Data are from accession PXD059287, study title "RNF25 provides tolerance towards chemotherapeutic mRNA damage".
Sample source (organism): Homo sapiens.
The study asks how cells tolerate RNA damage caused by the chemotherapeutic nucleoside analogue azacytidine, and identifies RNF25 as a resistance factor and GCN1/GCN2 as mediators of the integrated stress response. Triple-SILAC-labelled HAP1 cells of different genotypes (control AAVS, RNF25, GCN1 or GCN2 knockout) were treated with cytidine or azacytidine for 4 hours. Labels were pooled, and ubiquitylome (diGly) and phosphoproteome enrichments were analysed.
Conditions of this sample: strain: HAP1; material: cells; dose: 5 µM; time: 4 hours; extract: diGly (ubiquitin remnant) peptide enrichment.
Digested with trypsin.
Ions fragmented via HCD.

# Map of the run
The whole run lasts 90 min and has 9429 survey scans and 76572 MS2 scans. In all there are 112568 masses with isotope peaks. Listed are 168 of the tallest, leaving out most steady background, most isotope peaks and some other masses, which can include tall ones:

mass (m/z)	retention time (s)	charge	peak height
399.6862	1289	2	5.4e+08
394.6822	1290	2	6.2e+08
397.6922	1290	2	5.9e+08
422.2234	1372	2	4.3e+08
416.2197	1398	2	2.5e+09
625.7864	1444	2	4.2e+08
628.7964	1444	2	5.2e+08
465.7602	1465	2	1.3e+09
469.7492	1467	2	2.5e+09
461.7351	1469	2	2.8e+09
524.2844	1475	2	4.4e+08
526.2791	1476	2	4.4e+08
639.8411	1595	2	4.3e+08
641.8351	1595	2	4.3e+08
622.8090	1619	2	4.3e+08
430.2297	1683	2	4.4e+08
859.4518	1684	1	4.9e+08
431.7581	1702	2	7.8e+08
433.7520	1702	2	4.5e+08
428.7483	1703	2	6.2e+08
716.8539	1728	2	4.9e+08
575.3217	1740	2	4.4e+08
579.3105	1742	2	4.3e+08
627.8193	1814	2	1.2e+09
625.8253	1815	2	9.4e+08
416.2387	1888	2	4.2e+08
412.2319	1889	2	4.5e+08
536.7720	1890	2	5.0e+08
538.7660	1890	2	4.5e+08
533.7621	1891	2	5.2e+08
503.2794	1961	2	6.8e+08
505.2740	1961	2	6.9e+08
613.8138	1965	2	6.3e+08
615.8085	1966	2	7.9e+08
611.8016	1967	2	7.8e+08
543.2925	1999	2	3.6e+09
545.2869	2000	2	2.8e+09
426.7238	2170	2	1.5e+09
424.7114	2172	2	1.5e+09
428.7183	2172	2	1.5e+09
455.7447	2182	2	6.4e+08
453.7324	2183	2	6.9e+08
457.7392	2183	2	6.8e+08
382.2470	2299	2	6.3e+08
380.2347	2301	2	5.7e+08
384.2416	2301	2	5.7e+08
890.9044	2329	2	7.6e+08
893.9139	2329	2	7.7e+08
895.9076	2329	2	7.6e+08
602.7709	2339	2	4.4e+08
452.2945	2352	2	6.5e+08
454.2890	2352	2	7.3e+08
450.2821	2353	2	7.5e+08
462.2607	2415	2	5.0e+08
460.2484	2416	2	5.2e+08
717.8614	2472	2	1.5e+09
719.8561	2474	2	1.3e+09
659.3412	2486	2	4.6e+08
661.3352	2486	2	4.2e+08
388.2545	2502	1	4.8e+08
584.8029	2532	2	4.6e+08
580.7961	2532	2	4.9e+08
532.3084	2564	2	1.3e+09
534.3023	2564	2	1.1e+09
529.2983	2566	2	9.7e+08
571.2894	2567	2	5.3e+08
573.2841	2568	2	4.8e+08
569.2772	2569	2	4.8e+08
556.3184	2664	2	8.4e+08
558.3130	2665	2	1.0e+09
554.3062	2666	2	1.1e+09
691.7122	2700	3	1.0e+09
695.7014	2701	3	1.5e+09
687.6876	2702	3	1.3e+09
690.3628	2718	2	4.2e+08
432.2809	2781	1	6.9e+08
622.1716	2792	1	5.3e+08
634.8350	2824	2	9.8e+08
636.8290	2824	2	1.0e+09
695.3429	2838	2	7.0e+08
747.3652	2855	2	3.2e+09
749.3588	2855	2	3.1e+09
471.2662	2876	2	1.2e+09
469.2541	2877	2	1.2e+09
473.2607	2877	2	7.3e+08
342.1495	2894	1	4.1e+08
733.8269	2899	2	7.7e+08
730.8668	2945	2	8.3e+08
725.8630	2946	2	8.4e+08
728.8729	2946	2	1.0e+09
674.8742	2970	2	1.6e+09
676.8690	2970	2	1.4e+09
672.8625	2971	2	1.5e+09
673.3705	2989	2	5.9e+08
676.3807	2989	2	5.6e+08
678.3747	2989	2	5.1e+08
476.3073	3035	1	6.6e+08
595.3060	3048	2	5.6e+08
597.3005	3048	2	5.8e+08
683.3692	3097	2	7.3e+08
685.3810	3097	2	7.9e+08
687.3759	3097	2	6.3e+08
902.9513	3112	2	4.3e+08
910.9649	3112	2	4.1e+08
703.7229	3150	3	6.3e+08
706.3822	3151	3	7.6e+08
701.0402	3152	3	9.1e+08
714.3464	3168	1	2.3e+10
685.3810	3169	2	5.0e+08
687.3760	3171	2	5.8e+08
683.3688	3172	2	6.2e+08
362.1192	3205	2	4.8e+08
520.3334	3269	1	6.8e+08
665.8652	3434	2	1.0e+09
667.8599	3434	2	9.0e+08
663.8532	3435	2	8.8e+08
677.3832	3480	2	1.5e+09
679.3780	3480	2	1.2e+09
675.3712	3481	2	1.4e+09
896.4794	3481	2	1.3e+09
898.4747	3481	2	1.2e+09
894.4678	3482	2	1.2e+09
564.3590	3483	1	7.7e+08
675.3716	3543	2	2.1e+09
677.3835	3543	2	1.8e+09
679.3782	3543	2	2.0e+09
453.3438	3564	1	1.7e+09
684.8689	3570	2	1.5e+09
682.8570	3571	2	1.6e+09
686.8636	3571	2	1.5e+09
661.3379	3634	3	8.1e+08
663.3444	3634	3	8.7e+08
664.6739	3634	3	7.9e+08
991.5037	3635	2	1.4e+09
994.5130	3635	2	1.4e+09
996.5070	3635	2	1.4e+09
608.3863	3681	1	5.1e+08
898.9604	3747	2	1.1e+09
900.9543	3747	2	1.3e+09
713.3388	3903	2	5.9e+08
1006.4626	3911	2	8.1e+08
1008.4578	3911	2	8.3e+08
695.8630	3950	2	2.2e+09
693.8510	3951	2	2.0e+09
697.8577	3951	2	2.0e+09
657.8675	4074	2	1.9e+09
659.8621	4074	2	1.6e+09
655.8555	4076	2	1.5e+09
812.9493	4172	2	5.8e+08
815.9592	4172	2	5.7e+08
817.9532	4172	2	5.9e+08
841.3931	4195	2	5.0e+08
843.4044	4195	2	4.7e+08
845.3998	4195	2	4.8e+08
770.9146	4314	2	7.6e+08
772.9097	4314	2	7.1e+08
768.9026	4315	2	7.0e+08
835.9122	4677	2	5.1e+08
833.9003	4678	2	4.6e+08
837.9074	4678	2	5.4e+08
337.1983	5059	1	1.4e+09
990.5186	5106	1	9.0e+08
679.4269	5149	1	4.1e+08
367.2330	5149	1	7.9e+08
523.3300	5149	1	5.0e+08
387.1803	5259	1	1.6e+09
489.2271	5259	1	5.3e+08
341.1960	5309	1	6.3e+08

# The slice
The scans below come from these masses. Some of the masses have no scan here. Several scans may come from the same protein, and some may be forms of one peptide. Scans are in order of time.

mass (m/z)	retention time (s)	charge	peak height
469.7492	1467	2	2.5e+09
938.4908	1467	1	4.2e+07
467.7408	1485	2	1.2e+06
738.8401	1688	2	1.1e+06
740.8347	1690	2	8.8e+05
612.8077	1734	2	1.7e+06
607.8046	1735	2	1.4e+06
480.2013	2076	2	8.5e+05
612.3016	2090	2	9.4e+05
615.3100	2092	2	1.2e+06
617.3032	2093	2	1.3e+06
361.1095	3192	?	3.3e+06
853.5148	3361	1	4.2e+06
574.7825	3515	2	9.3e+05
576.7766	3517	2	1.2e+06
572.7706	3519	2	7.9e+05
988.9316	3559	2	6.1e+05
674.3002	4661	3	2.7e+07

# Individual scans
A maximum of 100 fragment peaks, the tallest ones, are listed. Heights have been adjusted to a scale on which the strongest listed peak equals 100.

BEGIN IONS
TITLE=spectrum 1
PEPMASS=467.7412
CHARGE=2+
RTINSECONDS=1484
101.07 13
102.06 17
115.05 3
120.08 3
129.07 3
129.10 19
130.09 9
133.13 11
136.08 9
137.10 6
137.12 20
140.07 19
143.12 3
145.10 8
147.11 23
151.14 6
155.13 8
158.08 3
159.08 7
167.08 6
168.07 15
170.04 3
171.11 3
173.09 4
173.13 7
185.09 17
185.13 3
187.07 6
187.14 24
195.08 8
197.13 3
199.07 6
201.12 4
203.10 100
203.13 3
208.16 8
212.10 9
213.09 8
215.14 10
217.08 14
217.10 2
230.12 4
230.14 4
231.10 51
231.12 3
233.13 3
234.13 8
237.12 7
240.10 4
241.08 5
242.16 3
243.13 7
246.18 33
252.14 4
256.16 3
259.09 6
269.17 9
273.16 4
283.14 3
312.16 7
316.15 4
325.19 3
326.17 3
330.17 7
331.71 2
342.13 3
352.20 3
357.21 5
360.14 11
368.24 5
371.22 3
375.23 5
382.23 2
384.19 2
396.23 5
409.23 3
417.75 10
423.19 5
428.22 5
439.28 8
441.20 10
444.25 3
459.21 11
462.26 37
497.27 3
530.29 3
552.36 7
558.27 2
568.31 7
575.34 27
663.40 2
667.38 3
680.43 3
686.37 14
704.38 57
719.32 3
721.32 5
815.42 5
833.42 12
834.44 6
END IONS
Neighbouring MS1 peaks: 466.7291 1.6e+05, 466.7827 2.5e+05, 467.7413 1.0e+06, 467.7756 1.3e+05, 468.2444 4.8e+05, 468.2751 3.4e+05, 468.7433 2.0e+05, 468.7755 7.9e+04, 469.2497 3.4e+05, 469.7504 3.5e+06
Call: TEEISEVK, probability 99%
Matched peaks: 147.11 [y1 +K], 246.18 [y2 +V], 375.23 [y3 +E], 462.26 [y4 +S], 575.34 [y5 +I], 704.38 [y6 +E], 833.42 [y7 +E], 231.10 [b2 +TE], 360.14 [b3 +E], 129.10 [y1-H2O], 130.09 [y1-NH3], 357.21 [y3-H2O], 444.25 [y4-H2O], 686.37 [y6-H2O], 815.42 [y7-H2O], 213.09 [b2-H2O], 342.13 [b3-H2O], 203.10 [a2], 173.13 [internal-IS-CO], 199.07 [internal-SE-H2O], 201.12 [internal-IS], 215.14 [internal-EI-CO], 217.08 [internal-SE], 241.08 [internal-EE-H2O], 243.13 [internal-EI], 259.09 [internal-EE], 312.16 [internal-EIS-H2O], 316.15 [internal-SEV], 330.17 [internal-EIS], 459.21 [internal-EEIS], 102.06 [immonium E]

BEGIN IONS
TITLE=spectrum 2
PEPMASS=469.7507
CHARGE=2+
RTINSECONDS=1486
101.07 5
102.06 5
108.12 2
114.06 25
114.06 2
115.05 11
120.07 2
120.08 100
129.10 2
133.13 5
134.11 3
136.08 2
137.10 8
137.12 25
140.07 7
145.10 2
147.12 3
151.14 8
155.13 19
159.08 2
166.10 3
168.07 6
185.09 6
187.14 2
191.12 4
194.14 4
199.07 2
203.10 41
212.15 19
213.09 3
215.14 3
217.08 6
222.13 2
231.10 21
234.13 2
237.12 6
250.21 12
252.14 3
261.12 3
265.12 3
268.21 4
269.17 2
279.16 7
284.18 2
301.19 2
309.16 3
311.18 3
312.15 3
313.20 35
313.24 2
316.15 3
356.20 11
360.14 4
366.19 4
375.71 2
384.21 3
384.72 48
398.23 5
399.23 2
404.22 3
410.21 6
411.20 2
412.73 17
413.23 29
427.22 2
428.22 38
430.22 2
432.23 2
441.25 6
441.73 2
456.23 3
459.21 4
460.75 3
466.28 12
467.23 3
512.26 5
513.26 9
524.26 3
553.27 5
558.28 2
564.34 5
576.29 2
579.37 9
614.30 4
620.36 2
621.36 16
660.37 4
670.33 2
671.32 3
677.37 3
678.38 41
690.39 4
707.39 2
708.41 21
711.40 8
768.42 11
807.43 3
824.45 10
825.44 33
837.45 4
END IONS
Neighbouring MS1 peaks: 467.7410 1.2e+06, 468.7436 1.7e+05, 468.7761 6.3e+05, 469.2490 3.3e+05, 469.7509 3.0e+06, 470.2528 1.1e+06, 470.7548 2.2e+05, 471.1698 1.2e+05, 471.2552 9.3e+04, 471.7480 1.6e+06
Compared with scan 1, the neutral mass is about 4.02 Da heavier. The peaks in common include scan 1's b2 and b3. Moved by the same mass: scan 1's y2 to 250.21, y4 to 466.28, y5 to 579.37, y6 to 708.41, y7 to 837.45.
Call: TEEISEVK(+4.03), probability 85%
Matched peaks: 151.14 [y1 +K(+4.03)], 250.21 [y2 +V], 466.28 [y4 +SE], 579.37 [y5 +I], 708.41 [y6 +E], 837.45 [y7 +E], 231.10 [b2 +TE], 360.14 [b3 +E], 133.13 [y1-H2O], 134.11 [y1-NH3], 690.39 [y6-H2O], 213.09 [b2-H2O], 203.10 [a2], 460.75 [precursor-H2O++], 102.06 [immonium E]

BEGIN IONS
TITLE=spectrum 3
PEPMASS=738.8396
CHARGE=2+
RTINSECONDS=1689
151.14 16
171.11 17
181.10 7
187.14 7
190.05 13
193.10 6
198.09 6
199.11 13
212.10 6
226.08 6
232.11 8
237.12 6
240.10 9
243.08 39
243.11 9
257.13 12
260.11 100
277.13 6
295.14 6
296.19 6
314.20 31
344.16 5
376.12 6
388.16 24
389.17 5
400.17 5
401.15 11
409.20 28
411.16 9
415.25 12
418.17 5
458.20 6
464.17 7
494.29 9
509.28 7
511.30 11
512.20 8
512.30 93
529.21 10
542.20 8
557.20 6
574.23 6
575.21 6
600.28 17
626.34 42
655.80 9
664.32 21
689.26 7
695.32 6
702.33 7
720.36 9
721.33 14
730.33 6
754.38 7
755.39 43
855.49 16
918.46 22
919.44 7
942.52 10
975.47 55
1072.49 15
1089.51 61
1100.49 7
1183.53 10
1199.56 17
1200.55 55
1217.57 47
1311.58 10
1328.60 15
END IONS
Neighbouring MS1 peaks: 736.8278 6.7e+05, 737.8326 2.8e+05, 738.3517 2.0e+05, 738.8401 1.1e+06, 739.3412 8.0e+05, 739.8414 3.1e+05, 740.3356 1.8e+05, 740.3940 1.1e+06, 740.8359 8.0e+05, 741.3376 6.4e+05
Call: MQQNGYENPTYK(+4.03), probability 99%
Matched peaks: 151.14 [y1 +K(+4.03)], 314.20 [y2 +Y], 415.25 [y3 +T], 512.30 [y4 +P], 626.34 [y5 +N], 755.39 [y6 +E], 918.46 [y7 +Y], 975.47 [y8 +G], 1089.51 [y9 +N], 1217.57 [y10 +Q], 260.11 [b2 +MQ], 388.16 [b3 +Q], 296.19 [y2-H2O], 494.29 [y4-H2O], 1072.49 [y9-NH3], 1199.56 [y10-H2O], 1200.55 [y10-NH3], 600.28 [y10-H2O++], 1328.60 [y11-NH3], 664.32 [y11-H2O++], 243.08 [b2-NH3], 542.20 [b5-NH3], 232.11 [a2], 730.33 [precursor-NH3++], 171.11 [internal-PT-CO], 181.10 [internal-PT-H2O], 199.11 [internal-PT], 212.10 [internal-NP], 243.11 [internal-QN], 257.13 [internal-QQ]

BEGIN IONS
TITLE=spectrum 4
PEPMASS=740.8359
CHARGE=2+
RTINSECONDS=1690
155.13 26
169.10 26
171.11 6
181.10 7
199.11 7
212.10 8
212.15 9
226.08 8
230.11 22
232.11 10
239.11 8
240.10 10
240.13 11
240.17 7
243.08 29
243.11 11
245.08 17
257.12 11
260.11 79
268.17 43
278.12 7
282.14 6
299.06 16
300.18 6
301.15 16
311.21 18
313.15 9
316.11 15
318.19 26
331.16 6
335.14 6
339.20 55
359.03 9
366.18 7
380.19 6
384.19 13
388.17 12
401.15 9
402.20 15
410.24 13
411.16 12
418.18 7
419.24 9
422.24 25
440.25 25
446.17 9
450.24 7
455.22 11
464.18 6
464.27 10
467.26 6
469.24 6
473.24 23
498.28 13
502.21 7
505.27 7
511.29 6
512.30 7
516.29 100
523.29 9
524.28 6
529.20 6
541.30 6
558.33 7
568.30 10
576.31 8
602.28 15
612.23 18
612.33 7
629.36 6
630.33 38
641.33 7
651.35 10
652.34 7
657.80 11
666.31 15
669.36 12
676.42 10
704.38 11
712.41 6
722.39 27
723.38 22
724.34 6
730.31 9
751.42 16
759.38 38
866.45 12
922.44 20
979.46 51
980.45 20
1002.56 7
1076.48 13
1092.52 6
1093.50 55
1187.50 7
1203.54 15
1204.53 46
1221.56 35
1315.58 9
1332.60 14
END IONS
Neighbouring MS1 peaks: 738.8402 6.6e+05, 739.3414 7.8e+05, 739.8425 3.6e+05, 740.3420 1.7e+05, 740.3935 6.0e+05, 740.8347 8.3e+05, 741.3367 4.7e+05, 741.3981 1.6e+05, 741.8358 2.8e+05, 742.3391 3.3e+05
Against scan 3, the neutral mass is about 3.99 Da heavier. The peaks in common include scan 3's b2 and b3. Shifted by that mass: scan 3's y1 to 155.13, y2 to 318.19, y3 to 419.24, y4 to 516.29, y5 to 630.33.
Call: MQQNGYENPTYK(+8.01), probability 99%
Matched peaks: 155.13 [y1 +K(+8.01)], 318.19 [y2 +Y], 419.24 [y3 +T], 516.29 [y4 +P], 630.33 [y5 +N], 759.38 [y6 +E], 380.19 [y6++], 922.44 [y7 +Y], 979.46 [y8 +G], 1093.50 [y9 +N], 1221.56 [y10 +Q], 260.11 [b2 +MQ], 388.17 [b3 +Q], 502.21 [b4 +N], 300.18 [y2-H2O], 498.28 [y4-H2O], 1076.48 [y9-NH3], 1203.54 [y10-H2O], 1204.53 [y10-NH3], 602.28 [y10-H2O++], 1332.60 [y11-NH3], 666.31 [y11-H2O++], 243.08 [b2-NH3], 232.11 [a2], 171.11 [internal-PT-CO], 181.10 [internal-PT-H2O], 199.11 [internal-PT], 212.10 [internal-NP], 243.11 [internal-QN], 257.12 [internal-QQ], 313.15 [internal-NPT], 335.14 [internal-NGY]

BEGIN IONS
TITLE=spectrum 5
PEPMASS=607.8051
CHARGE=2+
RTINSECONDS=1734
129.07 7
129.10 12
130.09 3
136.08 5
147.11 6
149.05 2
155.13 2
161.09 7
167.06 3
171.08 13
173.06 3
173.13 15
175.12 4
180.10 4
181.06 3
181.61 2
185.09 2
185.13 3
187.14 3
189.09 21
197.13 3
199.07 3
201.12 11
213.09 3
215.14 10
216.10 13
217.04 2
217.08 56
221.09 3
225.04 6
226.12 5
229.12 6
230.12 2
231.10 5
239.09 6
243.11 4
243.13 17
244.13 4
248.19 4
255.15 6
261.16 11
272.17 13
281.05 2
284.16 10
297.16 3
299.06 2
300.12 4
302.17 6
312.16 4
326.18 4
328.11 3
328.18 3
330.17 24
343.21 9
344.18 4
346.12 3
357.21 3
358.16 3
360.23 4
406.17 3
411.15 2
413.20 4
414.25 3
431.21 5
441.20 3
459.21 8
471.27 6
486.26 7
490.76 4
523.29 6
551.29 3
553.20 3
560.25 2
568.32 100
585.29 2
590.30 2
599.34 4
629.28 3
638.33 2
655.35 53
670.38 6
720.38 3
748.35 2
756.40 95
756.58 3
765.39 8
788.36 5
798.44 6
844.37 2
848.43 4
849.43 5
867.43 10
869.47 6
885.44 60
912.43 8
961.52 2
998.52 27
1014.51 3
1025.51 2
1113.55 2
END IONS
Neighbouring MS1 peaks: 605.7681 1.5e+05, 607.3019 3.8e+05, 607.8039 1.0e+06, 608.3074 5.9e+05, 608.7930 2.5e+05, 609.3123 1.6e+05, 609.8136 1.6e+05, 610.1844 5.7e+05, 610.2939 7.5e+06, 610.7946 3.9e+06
Call: TDLETSPGAAPR, probability 99%
Matched peaks: 175.12 [y1 +R], 272.17 [y2 +P], 343.21 [y3 +A], 414.25 [y4 +A], 471.27 [y5 +G], 568.32 [y6 +P], 655.35 [y7 +S], 328.18 [y7++], 756.40 [y8 +T], 885.44 [y9 +E], 998.52 [y10 +L], 1113.55 [y11 +D], 217.08 [b2 +TD], 330.17 [b3 +L], 459.21 [b4 +E], 560.25 [b5 +T], 255.15 [y2-NH3], 551.29 [y6-NH3], 638.33 [y7-NH3], 867.43 [y9-H2O], 490.76 [y10-H2O++], 199.07 [b2-H2O], 312.16 [b3-H2O], 441.20 [b4-H2O], 629.28 [b6-H2O], 189.09 [a2], 302.17 [a3], 431.21 [a4], 129.07 [internal-GA], 185.09 [internal-SP], 201.12 [internal-DL-CO], 213.09 [internal-ET-H2O], 215.14 [internal-LE-CO], 226.12 [internal-PGA], 229.12 [internal-DL], 231.10 [internal-ET], 243.13 [internal-LE], 297.16 [internal-PGAA], 344.18 [internal-LET], 358.16 [internal-DLE]

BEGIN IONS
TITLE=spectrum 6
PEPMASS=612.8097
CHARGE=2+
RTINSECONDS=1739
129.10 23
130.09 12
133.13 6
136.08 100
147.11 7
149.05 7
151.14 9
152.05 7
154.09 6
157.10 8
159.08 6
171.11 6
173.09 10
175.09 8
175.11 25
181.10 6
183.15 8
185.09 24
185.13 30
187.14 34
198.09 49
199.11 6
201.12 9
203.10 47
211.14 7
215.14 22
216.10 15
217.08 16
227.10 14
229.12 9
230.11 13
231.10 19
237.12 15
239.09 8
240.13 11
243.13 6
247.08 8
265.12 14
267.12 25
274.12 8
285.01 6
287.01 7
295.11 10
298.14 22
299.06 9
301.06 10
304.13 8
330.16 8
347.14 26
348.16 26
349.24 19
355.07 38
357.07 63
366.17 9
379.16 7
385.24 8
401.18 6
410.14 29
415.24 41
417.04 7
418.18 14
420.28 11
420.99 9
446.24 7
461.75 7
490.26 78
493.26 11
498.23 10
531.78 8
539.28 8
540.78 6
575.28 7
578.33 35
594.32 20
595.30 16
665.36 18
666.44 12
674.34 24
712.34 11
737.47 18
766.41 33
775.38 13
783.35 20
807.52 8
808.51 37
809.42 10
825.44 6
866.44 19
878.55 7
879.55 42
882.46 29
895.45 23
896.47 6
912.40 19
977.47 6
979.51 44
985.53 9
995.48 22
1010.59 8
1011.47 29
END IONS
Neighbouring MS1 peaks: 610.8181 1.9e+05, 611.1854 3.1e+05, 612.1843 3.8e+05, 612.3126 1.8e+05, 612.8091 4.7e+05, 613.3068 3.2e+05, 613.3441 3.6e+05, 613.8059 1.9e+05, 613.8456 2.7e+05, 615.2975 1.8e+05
Relative to scan 5, this peptide measures about 10.01 Da heavier. The peaks in common include that scan's b2 and b3. Shifted by that mass: scan 5's y1 to 185.13, y6 to 578.33, y7 to 665.36, y8 to 766.41, y9 to 895.45.
Call: TDLETSPGAAPR(+10.01), probability 80%
Matched peaks: 185.13 [y1 +R(+10.01)], 578.33 [y6], 665.36 [y7 +S], 766.41 [y8 +T], 895.45 [y9 +E], 217.08 [b2 +TD], 330.16 [b3 +L], 783.35 [b8-H2O]

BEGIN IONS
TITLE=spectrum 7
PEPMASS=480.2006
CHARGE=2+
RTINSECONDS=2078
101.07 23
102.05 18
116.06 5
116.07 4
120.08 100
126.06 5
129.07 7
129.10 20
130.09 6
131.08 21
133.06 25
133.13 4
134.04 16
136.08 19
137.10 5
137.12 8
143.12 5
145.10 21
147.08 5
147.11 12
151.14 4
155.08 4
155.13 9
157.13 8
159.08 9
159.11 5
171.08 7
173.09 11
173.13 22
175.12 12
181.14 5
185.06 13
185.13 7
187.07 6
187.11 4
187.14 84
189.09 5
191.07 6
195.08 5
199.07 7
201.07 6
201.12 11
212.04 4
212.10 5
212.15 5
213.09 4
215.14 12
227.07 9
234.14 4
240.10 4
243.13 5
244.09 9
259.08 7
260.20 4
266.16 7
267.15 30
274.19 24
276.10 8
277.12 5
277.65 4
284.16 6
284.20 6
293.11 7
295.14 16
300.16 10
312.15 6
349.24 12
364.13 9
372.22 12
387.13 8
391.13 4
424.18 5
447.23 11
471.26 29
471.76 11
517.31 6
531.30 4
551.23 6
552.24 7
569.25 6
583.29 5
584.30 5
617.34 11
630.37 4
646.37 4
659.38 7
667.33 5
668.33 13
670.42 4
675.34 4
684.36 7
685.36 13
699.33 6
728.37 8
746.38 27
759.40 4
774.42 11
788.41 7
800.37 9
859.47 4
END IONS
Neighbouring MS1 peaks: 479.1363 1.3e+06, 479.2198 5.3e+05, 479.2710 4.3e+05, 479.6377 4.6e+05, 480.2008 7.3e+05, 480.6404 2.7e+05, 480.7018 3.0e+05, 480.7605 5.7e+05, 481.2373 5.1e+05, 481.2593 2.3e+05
Call: FFEQM(+15.99)QN, probability 90%
Matched peaks: 133.06 [y1 +N], 295.14 [b2 +FF], 424.18 [b3 +E], 552.24 [b4 +Q], 244.09 [y2-NH3], 391.13 [y3-NH3], 267.15 [a2], 101.07 [immonium Q], 102.05 [immonium E], 120.08 [immonium F]

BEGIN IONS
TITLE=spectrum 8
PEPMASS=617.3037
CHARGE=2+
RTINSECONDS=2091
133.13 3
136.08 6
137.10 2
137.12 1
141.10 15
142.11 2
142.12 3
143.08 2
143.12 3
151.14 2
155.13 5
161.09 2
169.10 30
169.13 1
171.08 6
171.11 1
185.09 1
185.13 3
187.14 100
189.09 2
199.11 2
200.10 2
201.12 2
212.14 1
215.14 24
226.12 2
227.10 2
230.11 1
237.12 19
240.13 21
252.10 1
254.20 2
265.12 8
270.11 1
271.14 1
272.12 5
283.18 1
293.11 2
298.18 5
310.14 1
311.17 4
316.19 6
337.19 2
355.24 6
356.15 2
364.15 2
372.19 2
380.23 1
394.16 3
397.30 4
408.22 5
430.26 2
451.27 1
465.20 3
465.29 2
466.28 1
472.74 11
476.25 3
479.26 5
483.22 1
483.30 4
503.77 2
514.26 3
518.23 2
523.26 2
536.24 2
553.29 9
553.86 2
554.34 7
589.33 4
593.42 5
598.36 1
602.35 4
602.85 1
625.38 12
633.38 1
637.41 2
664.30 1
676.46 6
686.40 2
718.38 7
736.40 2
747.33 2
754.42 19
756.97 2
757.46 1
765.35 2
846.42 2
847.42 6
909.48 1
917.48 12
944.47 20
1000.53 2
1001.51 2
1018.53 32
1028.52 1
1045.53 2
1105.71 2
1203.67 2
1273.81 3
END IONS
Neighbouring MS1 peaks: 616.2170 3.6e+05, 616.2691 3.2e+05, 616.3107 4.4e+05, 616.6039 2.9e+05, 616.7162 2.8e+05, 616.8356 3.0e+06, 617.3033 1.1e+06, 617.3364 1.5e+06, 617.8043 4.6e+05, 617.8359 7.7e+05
Call: STTPEELYQR(+10.01), probability 90%
Matched peaks: 185.13 [y1 +R(+10.01)], 476.25 [y3 +YQ], 589.33 [y4 +L], 718.38 [y5 +E], 847.42 [y6 +E], 944.47 [y7 +P], 472.74 [y7++], 1045.53 [y8 +T], 523.26 [y8++], 189.09 [b2 +ST], 514.26 [y8-H2O++], 171.08 [b2-H2O], 272.12 [b3-H2O], 161.09 [a2], 136.08 [immonium Y]

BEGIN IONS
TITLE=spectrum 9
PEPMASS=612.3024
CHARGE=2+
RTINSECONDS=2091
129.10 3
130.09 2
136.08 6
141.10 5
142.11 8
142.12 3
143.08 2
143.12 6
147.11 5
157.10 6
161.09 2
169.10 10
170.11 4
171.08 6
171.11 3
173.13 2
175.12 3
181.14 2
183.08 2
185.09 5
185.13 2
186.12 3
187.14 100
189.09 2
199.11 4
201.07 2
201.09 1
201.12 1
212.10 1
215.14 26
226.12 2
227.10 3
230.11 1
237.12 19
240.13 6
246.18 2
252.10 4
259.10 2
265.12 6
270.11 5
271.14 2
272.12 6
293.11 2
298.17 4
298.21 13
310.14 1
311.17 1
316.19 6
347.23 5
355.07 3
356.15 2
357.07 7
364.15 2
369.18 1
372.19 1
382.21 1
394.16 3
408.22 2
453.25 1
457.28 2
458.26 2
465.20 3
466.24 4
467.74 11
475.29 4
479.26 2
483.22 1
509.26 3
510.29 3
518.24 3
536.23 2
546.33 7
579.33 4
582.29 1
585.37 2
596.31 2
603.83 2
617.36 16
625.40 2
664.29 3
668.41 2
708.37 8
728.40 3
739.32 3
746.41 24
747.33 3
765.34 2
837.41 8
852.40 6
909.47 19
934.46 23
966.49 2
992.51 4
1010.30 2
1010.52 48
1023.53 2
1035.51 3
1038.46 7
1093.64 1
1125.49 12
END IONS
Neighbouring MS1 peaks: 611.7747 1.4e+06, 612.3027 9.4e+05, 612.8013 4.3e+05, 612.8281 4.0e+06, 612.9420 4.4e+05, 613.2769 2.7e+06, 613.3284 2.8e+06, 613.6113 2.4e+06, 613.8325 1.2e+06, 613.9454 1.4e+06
Relative to scan 8, this peptide measures about 10.00 Da lighter. The peaks in common include scan 8's b2. Shifted by that mass: scan 8's y1 to 175.12, y3 to 466.24, y4 to 579.33, y5 to 708.37, y6 to 837.41.
Call: STTPEELYQR, probability 90%
Matched peaks: 175.12 [y1 +R], 466.24 [y3 +YQ], 579.33 [y4 +L], 708.37 [y5 +E], 837.41 [y6 +E], 934.46 [y7 +P], 467.74 [y7++], 1035.51 [y8 +T], 189.09 [b2 +ST], 509.26 [y8-H2O++], 171.08 [b2-H2O], 272.12 [b3-H2O], 369.18 [b4-H2O], 161.09 [a2], 136.08 [immonium Y]
Looks chimeric with: TITYEAAQTVK, charge 2, m/z 612.83; its peaks: 147.11 [y1], 215.14 [b2], 246.18 [y2], 316.19 [b3], 347.23 [y3], 475.29 [y4], 546.33 [y5], 617.36 [y6], 746.41 [y7], 909.47 [y8], 1010.52 [y9]

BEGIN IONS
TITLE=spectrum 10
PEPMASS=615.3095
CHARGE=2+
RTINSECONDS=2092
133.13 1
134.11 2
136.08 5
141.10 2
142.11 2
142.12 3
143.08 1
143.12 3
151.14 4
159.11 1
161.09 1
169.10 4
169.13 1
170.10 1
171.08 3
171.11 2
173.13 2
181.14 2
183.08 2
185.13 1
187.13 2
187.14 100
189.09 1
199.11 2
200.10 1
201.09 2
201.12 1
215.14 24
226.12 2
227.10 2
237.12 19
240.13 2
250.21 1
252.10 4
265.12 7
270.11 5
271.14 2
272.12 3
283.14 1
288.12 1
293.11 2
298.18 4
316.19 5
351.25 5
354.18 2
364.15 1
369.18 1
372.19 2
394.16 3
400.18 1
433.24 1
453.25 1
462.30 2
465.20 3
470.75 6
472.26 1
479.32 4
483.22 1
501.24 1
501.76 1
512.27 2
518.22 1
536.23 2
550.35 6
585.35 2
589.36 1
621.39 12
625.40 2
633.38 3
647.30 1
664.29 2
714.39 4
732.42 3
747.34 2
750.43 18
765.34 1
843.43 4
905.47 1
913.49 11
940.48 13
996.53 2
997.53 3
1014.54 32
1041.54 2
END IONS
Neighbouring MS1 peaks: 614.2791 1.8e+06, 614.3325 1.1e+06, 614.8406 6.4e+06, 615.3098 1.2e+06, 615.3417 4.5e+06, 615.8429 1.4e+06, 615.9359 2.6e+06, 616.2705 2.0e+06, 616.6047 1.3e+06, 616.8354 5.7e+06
Compared with scan 9, this peptide measures about 6.01 Da heavier. The peaks in common include that scan's b2. Moved by the same mass: scan 9's y1 to 181.14, y3 to 472.26, y4 to 585.35, y5 to 714.39, y6 to 843.43.
Call: STTPEELYQR(+6.02), probability 90%
Matched peaks: 181.14 [y1 +R(+6.02)], 472.26 [y3 +YQ], 585.35 [y4 +L], 714.39 [y5 +E], 843.43 [y6 +E], 940.48 [y7 +P], 470.75 [y7++], 1041.54 [y8 +T], 189.09 [b2 +ST], 512.27 [y8-H2O++], 171.08 [b2-H2O], 272.12 [b3-H2O], 369.18 [b4-H2O], 161.09 [a2], 136.08 [immonium Y]

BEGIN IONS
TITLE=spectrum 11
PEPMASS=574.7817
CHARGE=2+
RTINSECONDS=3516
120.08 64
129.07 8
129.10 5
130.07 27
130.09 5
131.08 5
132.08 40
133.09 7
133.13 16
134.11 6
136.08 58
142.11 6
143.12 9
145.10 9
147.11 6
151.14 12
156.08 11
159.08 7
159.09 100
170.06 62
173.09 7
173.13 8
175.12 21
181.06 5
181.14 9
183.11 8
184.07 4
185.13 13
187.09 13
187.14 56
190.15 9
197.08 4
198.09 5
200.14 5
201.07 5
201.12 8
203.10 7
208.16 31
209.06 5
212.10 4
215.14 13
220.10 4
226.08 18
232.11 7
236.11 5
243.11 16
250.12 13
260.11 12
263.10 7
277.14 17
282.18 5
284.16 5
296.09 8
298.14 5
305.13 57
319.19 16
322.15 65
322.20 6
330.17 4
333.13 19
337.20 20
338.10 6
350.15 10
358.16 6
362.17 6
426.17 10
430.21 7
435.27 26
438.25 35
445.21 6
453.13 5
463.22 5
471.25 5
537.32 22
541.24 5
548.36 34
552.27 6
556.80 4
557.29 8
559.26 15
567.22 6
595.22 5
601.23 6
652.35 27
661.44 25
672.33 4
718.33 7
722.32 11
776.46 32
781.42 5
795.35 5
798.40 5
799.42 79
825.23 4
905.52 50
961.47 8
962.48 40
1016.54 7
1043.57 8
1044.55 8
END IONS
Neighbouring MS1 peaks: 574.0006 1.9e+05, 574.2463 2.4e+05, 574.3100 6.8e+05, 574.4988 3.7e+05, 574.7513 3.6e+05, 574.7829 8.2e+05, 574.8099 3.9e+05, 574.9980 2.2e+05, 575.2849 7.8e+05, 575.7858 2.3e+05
Call: WYFDVTEGK(+4.03), probability 99%
Matched peaks: 151.14 [y1 +K(+4.03)], 208.16 [y2 +G], 337.20 [y3 +E], 438.25 [y4 +T], 537.32 [y5 +V], 652.35 [y6 +D], 799.42 [y7 +F], 962.48 [y8 +Y], 350.15 [b2 +WY], 133.13 [y1-H2O], 134.11 [y1-NH3], 190.15 [y2-H2O], 319.19 [y3-H2O], 322.15 [a2], 330.17 [internal-VTE], 362.17 [internal-FDV], 426.17 [internal-YFD], 463.22 [internal-FDVT], 120.08 [immonium F], 136.08 [immonium Y], 159.09 [immonium W]

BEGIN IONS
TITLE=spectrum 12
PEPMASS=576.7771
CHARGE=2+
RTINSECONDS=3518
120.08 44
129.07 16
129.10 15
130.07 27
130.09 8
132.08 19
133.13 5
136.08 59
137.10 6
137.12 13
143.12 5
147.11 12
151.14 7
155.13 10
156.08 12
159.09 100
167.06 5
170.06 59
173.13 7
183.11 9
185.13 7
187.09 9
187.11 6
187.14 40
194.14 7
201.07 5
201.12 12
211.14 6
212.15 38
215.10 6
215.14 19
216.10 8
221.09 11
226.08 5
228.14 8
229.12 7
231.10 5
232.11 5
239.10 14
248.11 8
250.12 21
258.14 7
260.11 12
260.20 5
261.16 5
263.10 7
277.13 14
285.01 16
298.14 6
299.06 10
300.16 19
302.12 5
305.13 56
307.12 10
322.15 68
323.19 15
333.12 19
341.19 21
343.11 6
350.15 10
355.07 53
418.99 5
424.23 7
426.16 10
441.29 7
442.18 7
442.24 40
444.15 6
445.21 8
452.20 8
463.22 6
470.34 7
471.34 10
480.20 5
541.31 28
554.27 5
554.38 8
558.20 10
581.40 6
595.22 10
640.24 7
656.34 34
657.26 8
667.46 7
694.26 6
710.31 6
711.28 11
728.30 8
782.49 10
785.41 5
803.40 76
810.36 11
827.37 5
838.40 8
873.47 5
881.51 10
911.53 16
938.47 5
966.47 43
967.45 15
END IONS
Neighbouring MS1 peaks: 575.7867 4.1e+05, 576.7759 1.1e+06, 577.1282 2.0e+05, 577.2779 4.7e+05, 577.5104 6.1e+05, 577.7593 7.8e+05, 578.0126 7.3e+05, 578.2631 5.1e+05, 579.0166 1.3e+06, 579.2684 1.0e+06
Against scan 11, the neutral mass is about 3.99 Da heavier. The peaks in common include scan 11's b2. Moved by the same mass: that scan's y1 to 155.13, y2 to 212.15, y3 to 341.19, y4 to 442.24, y5 to 541.31.
Call: WYFDVTEGK(+8.01), probability 99%
Matched peaks: 155.13 [y1 +K(+8.01)], 212.15 [y2 +G], 341.19 [y3 +E], 442.24 [y4 +T], 541.31 [y5 +V], 656.34 [y6 +D], 803.40 [y7 +F], 966.47 [y8 +Y], 350.15 [b2 +WY], 137.12 [y1-H2O], 194.14 [y2-H2O], 424.23 [y4-H2O], 322.15 [a2], 426.16 [internal-YFD], 463.22 [internal-FDVT], 120.08 [immonium F], 136.08 [immonium Y], 159.09 [immonium W]

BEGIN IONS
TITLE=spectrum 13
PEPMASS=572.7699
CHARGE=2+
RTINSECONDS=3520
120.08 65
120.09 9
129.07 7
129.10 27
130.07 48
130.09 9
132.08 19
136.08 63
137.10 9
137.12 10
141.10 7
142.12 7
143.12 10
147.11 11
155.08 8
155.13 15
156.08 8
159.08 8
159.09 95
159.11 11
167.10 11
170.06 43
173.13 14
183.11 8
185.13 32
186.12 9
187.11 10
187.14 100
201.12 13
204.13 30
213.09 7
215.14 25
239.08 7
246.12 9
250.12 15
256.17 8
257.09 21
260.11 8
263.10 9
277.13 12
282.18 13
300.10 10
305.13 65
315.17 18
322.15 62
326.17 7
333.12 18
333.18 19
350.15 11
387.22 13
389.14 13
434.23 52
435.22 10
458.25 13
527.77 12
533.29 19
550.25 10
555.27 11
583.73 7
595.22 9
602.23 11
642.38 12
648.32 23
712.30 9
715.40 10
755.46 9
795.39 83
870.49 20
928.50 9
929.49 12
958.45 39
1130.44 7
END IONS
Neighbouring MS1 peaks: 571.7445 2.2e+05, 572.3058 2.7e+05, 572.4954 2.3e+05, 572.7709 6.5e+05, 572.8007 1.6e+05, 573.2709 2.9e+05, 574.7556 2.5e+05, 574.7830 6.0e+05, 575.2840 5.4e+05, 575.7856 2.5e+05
Relative to scan 11, this peptide measures about 4.02 Da lighter. Shared peaks include that scan's b2. Shifted by that mass: scan 11's y1 to 147.11, y2 to 204.13, y3 to 333.18, y4 to 434.23, y5 to 533.29.
Call: WYFDVTEGK, probability 99%
Matched peaks: 147.11 [y1 +K], 204.13 [y2 +G], 333.18 [y3 +E], 434.23 [y4 +T], 533.29 [y5 +V], 648.32 [y6 +D], 795.39 [y7 +F], 958.45 [y8 +Y], 350.15 [b2 +WY], 129.10 [y1-H2O], 130.09 [y1-NH3], 186.12 [y2-H2O], 187.11 [y2-NH3], 315.17 [y3-H2O], 322.15 [a2], 173.13 [internal-VT-CO], 183.11 [internal-VT-H2O], 201.12 [internal-VT], 263.10 [internal-FD], 120.08 [immonium F], 136.08 [immonium Y], 159.09 [immonium W]

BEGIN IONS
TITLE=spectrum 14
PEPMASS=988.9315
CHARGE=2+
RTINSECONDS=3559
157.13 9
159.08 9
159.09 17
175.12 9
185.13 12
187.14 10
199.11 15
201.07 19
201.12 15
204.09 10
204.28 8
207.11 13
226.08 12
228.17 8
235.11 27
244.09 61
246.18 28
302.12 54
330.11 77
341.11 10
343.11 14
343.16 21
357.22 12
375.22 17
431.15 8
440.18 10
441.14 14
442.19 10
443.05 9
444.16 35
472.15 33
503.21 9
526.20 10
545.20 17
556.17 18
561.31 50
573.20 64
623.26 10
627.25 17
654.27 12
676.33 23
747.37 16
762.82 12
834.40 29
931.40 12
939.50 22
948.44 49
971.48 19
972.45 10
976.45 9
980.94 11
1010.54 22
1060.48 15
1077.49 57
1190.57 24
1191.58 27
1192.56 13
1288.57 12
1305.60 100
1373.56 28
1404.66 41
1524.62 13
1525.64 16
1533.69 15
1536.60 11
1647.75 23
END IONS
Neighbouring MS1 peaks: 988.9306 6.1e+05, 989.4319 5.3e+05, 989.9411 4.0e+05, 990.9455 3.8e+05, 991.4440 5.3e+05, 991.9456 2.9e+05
Call: TC[+125.0477]NEVDLENSADWEVK, probability 90%
Matched peaks: 246.18 [y2 +VK], 375.22 [y3 +E], 561.31 [y4 +W], 676.33 [y5 +D], 747.37 [y6 +A], 834.40 [y7 +S], 948.44 [y8 +N], 1077.49 [y9 +E], 1190.57 [y10 +L], 1305.60 [y11 +D], 1404.66 [y12 +V], 1533.69 [y13 +E], 1647.75 [y14 +N], 330.11 [b2 +TC[+125.0477]], 444.16 [b3 +N], 573.20 [b4 +E], 228.17 [y2-H2O], 357.22 [y3-H2O], 931.40 [y8-NH3], 1288.57 [y11-NH3], 556.17 [b4-NH3], 302.12 [a2], 545.20 [a4], 159.08 [internal-SA], 226.08 [internal-NE-H2O], 244.09 [internal-NE], 343.16 [internal-NEV], 431.15 [internal-DWE], 472.15 [internal-C[+125.0477]NE], 159.09 [immonium W], 1191.58 [y10 M+1]

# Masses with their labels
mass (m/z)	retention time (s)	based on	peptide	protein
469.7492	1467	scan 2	TEEISEVK(+4.03)	APP
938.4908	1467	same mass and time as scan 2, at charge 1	TEEISEVK(+4.03)	APP
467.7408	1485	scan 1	TEEISEVK	APP
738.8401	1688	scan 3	MQQNGYENPTYK(+4.03)	APP
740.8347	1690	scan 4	MQQNGYENPTYK(+8.01)	APP
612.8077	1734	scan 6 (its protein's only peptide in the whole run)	TDLETSPGAAPR(+10.01) (uncertain)	CARMIL2, if the peptide is right (rests on one peptide)
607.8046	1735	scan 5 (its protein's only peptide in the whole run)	TDLETSPGAAPR	CARMIL2 (rests on one peptide)
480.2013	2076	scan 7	FFEQM(+15.99)QN	APP
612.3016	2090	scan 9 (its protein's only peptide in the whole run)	STTPEELYQR	NBAS (rests on one peptide)
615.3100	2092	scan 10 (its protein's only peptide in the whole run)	STTPEELYQR(+6.02)	NBAS (rests on one peptide)
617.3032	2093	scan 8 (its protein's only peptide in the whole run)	STTPEELYQR(+10.01)	NBAS (rests on one peptide)
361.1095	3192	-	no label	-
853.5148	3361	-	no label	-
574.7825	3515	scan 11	WYFDVTEGK(+4.03)	APP
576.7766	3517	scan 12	WYFDVTEGK(+8.01)	APP
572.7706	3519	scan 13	WYFDVTEGK	APP
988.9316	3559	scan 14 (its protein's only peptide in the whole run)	TC[+125.0477]NEVDLENSADWEVK	ARHGAP10 (rests on one peptide)
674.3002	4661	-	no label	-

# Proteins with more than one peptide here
- Scans 1, 2, 3, 4, 7, 11, 12 and 13: 4 peptides of Amyloid-beta precursor protein (APP, P05067). These scans cover residues 307-315, 663-670 and 752-770 of its 770 residues.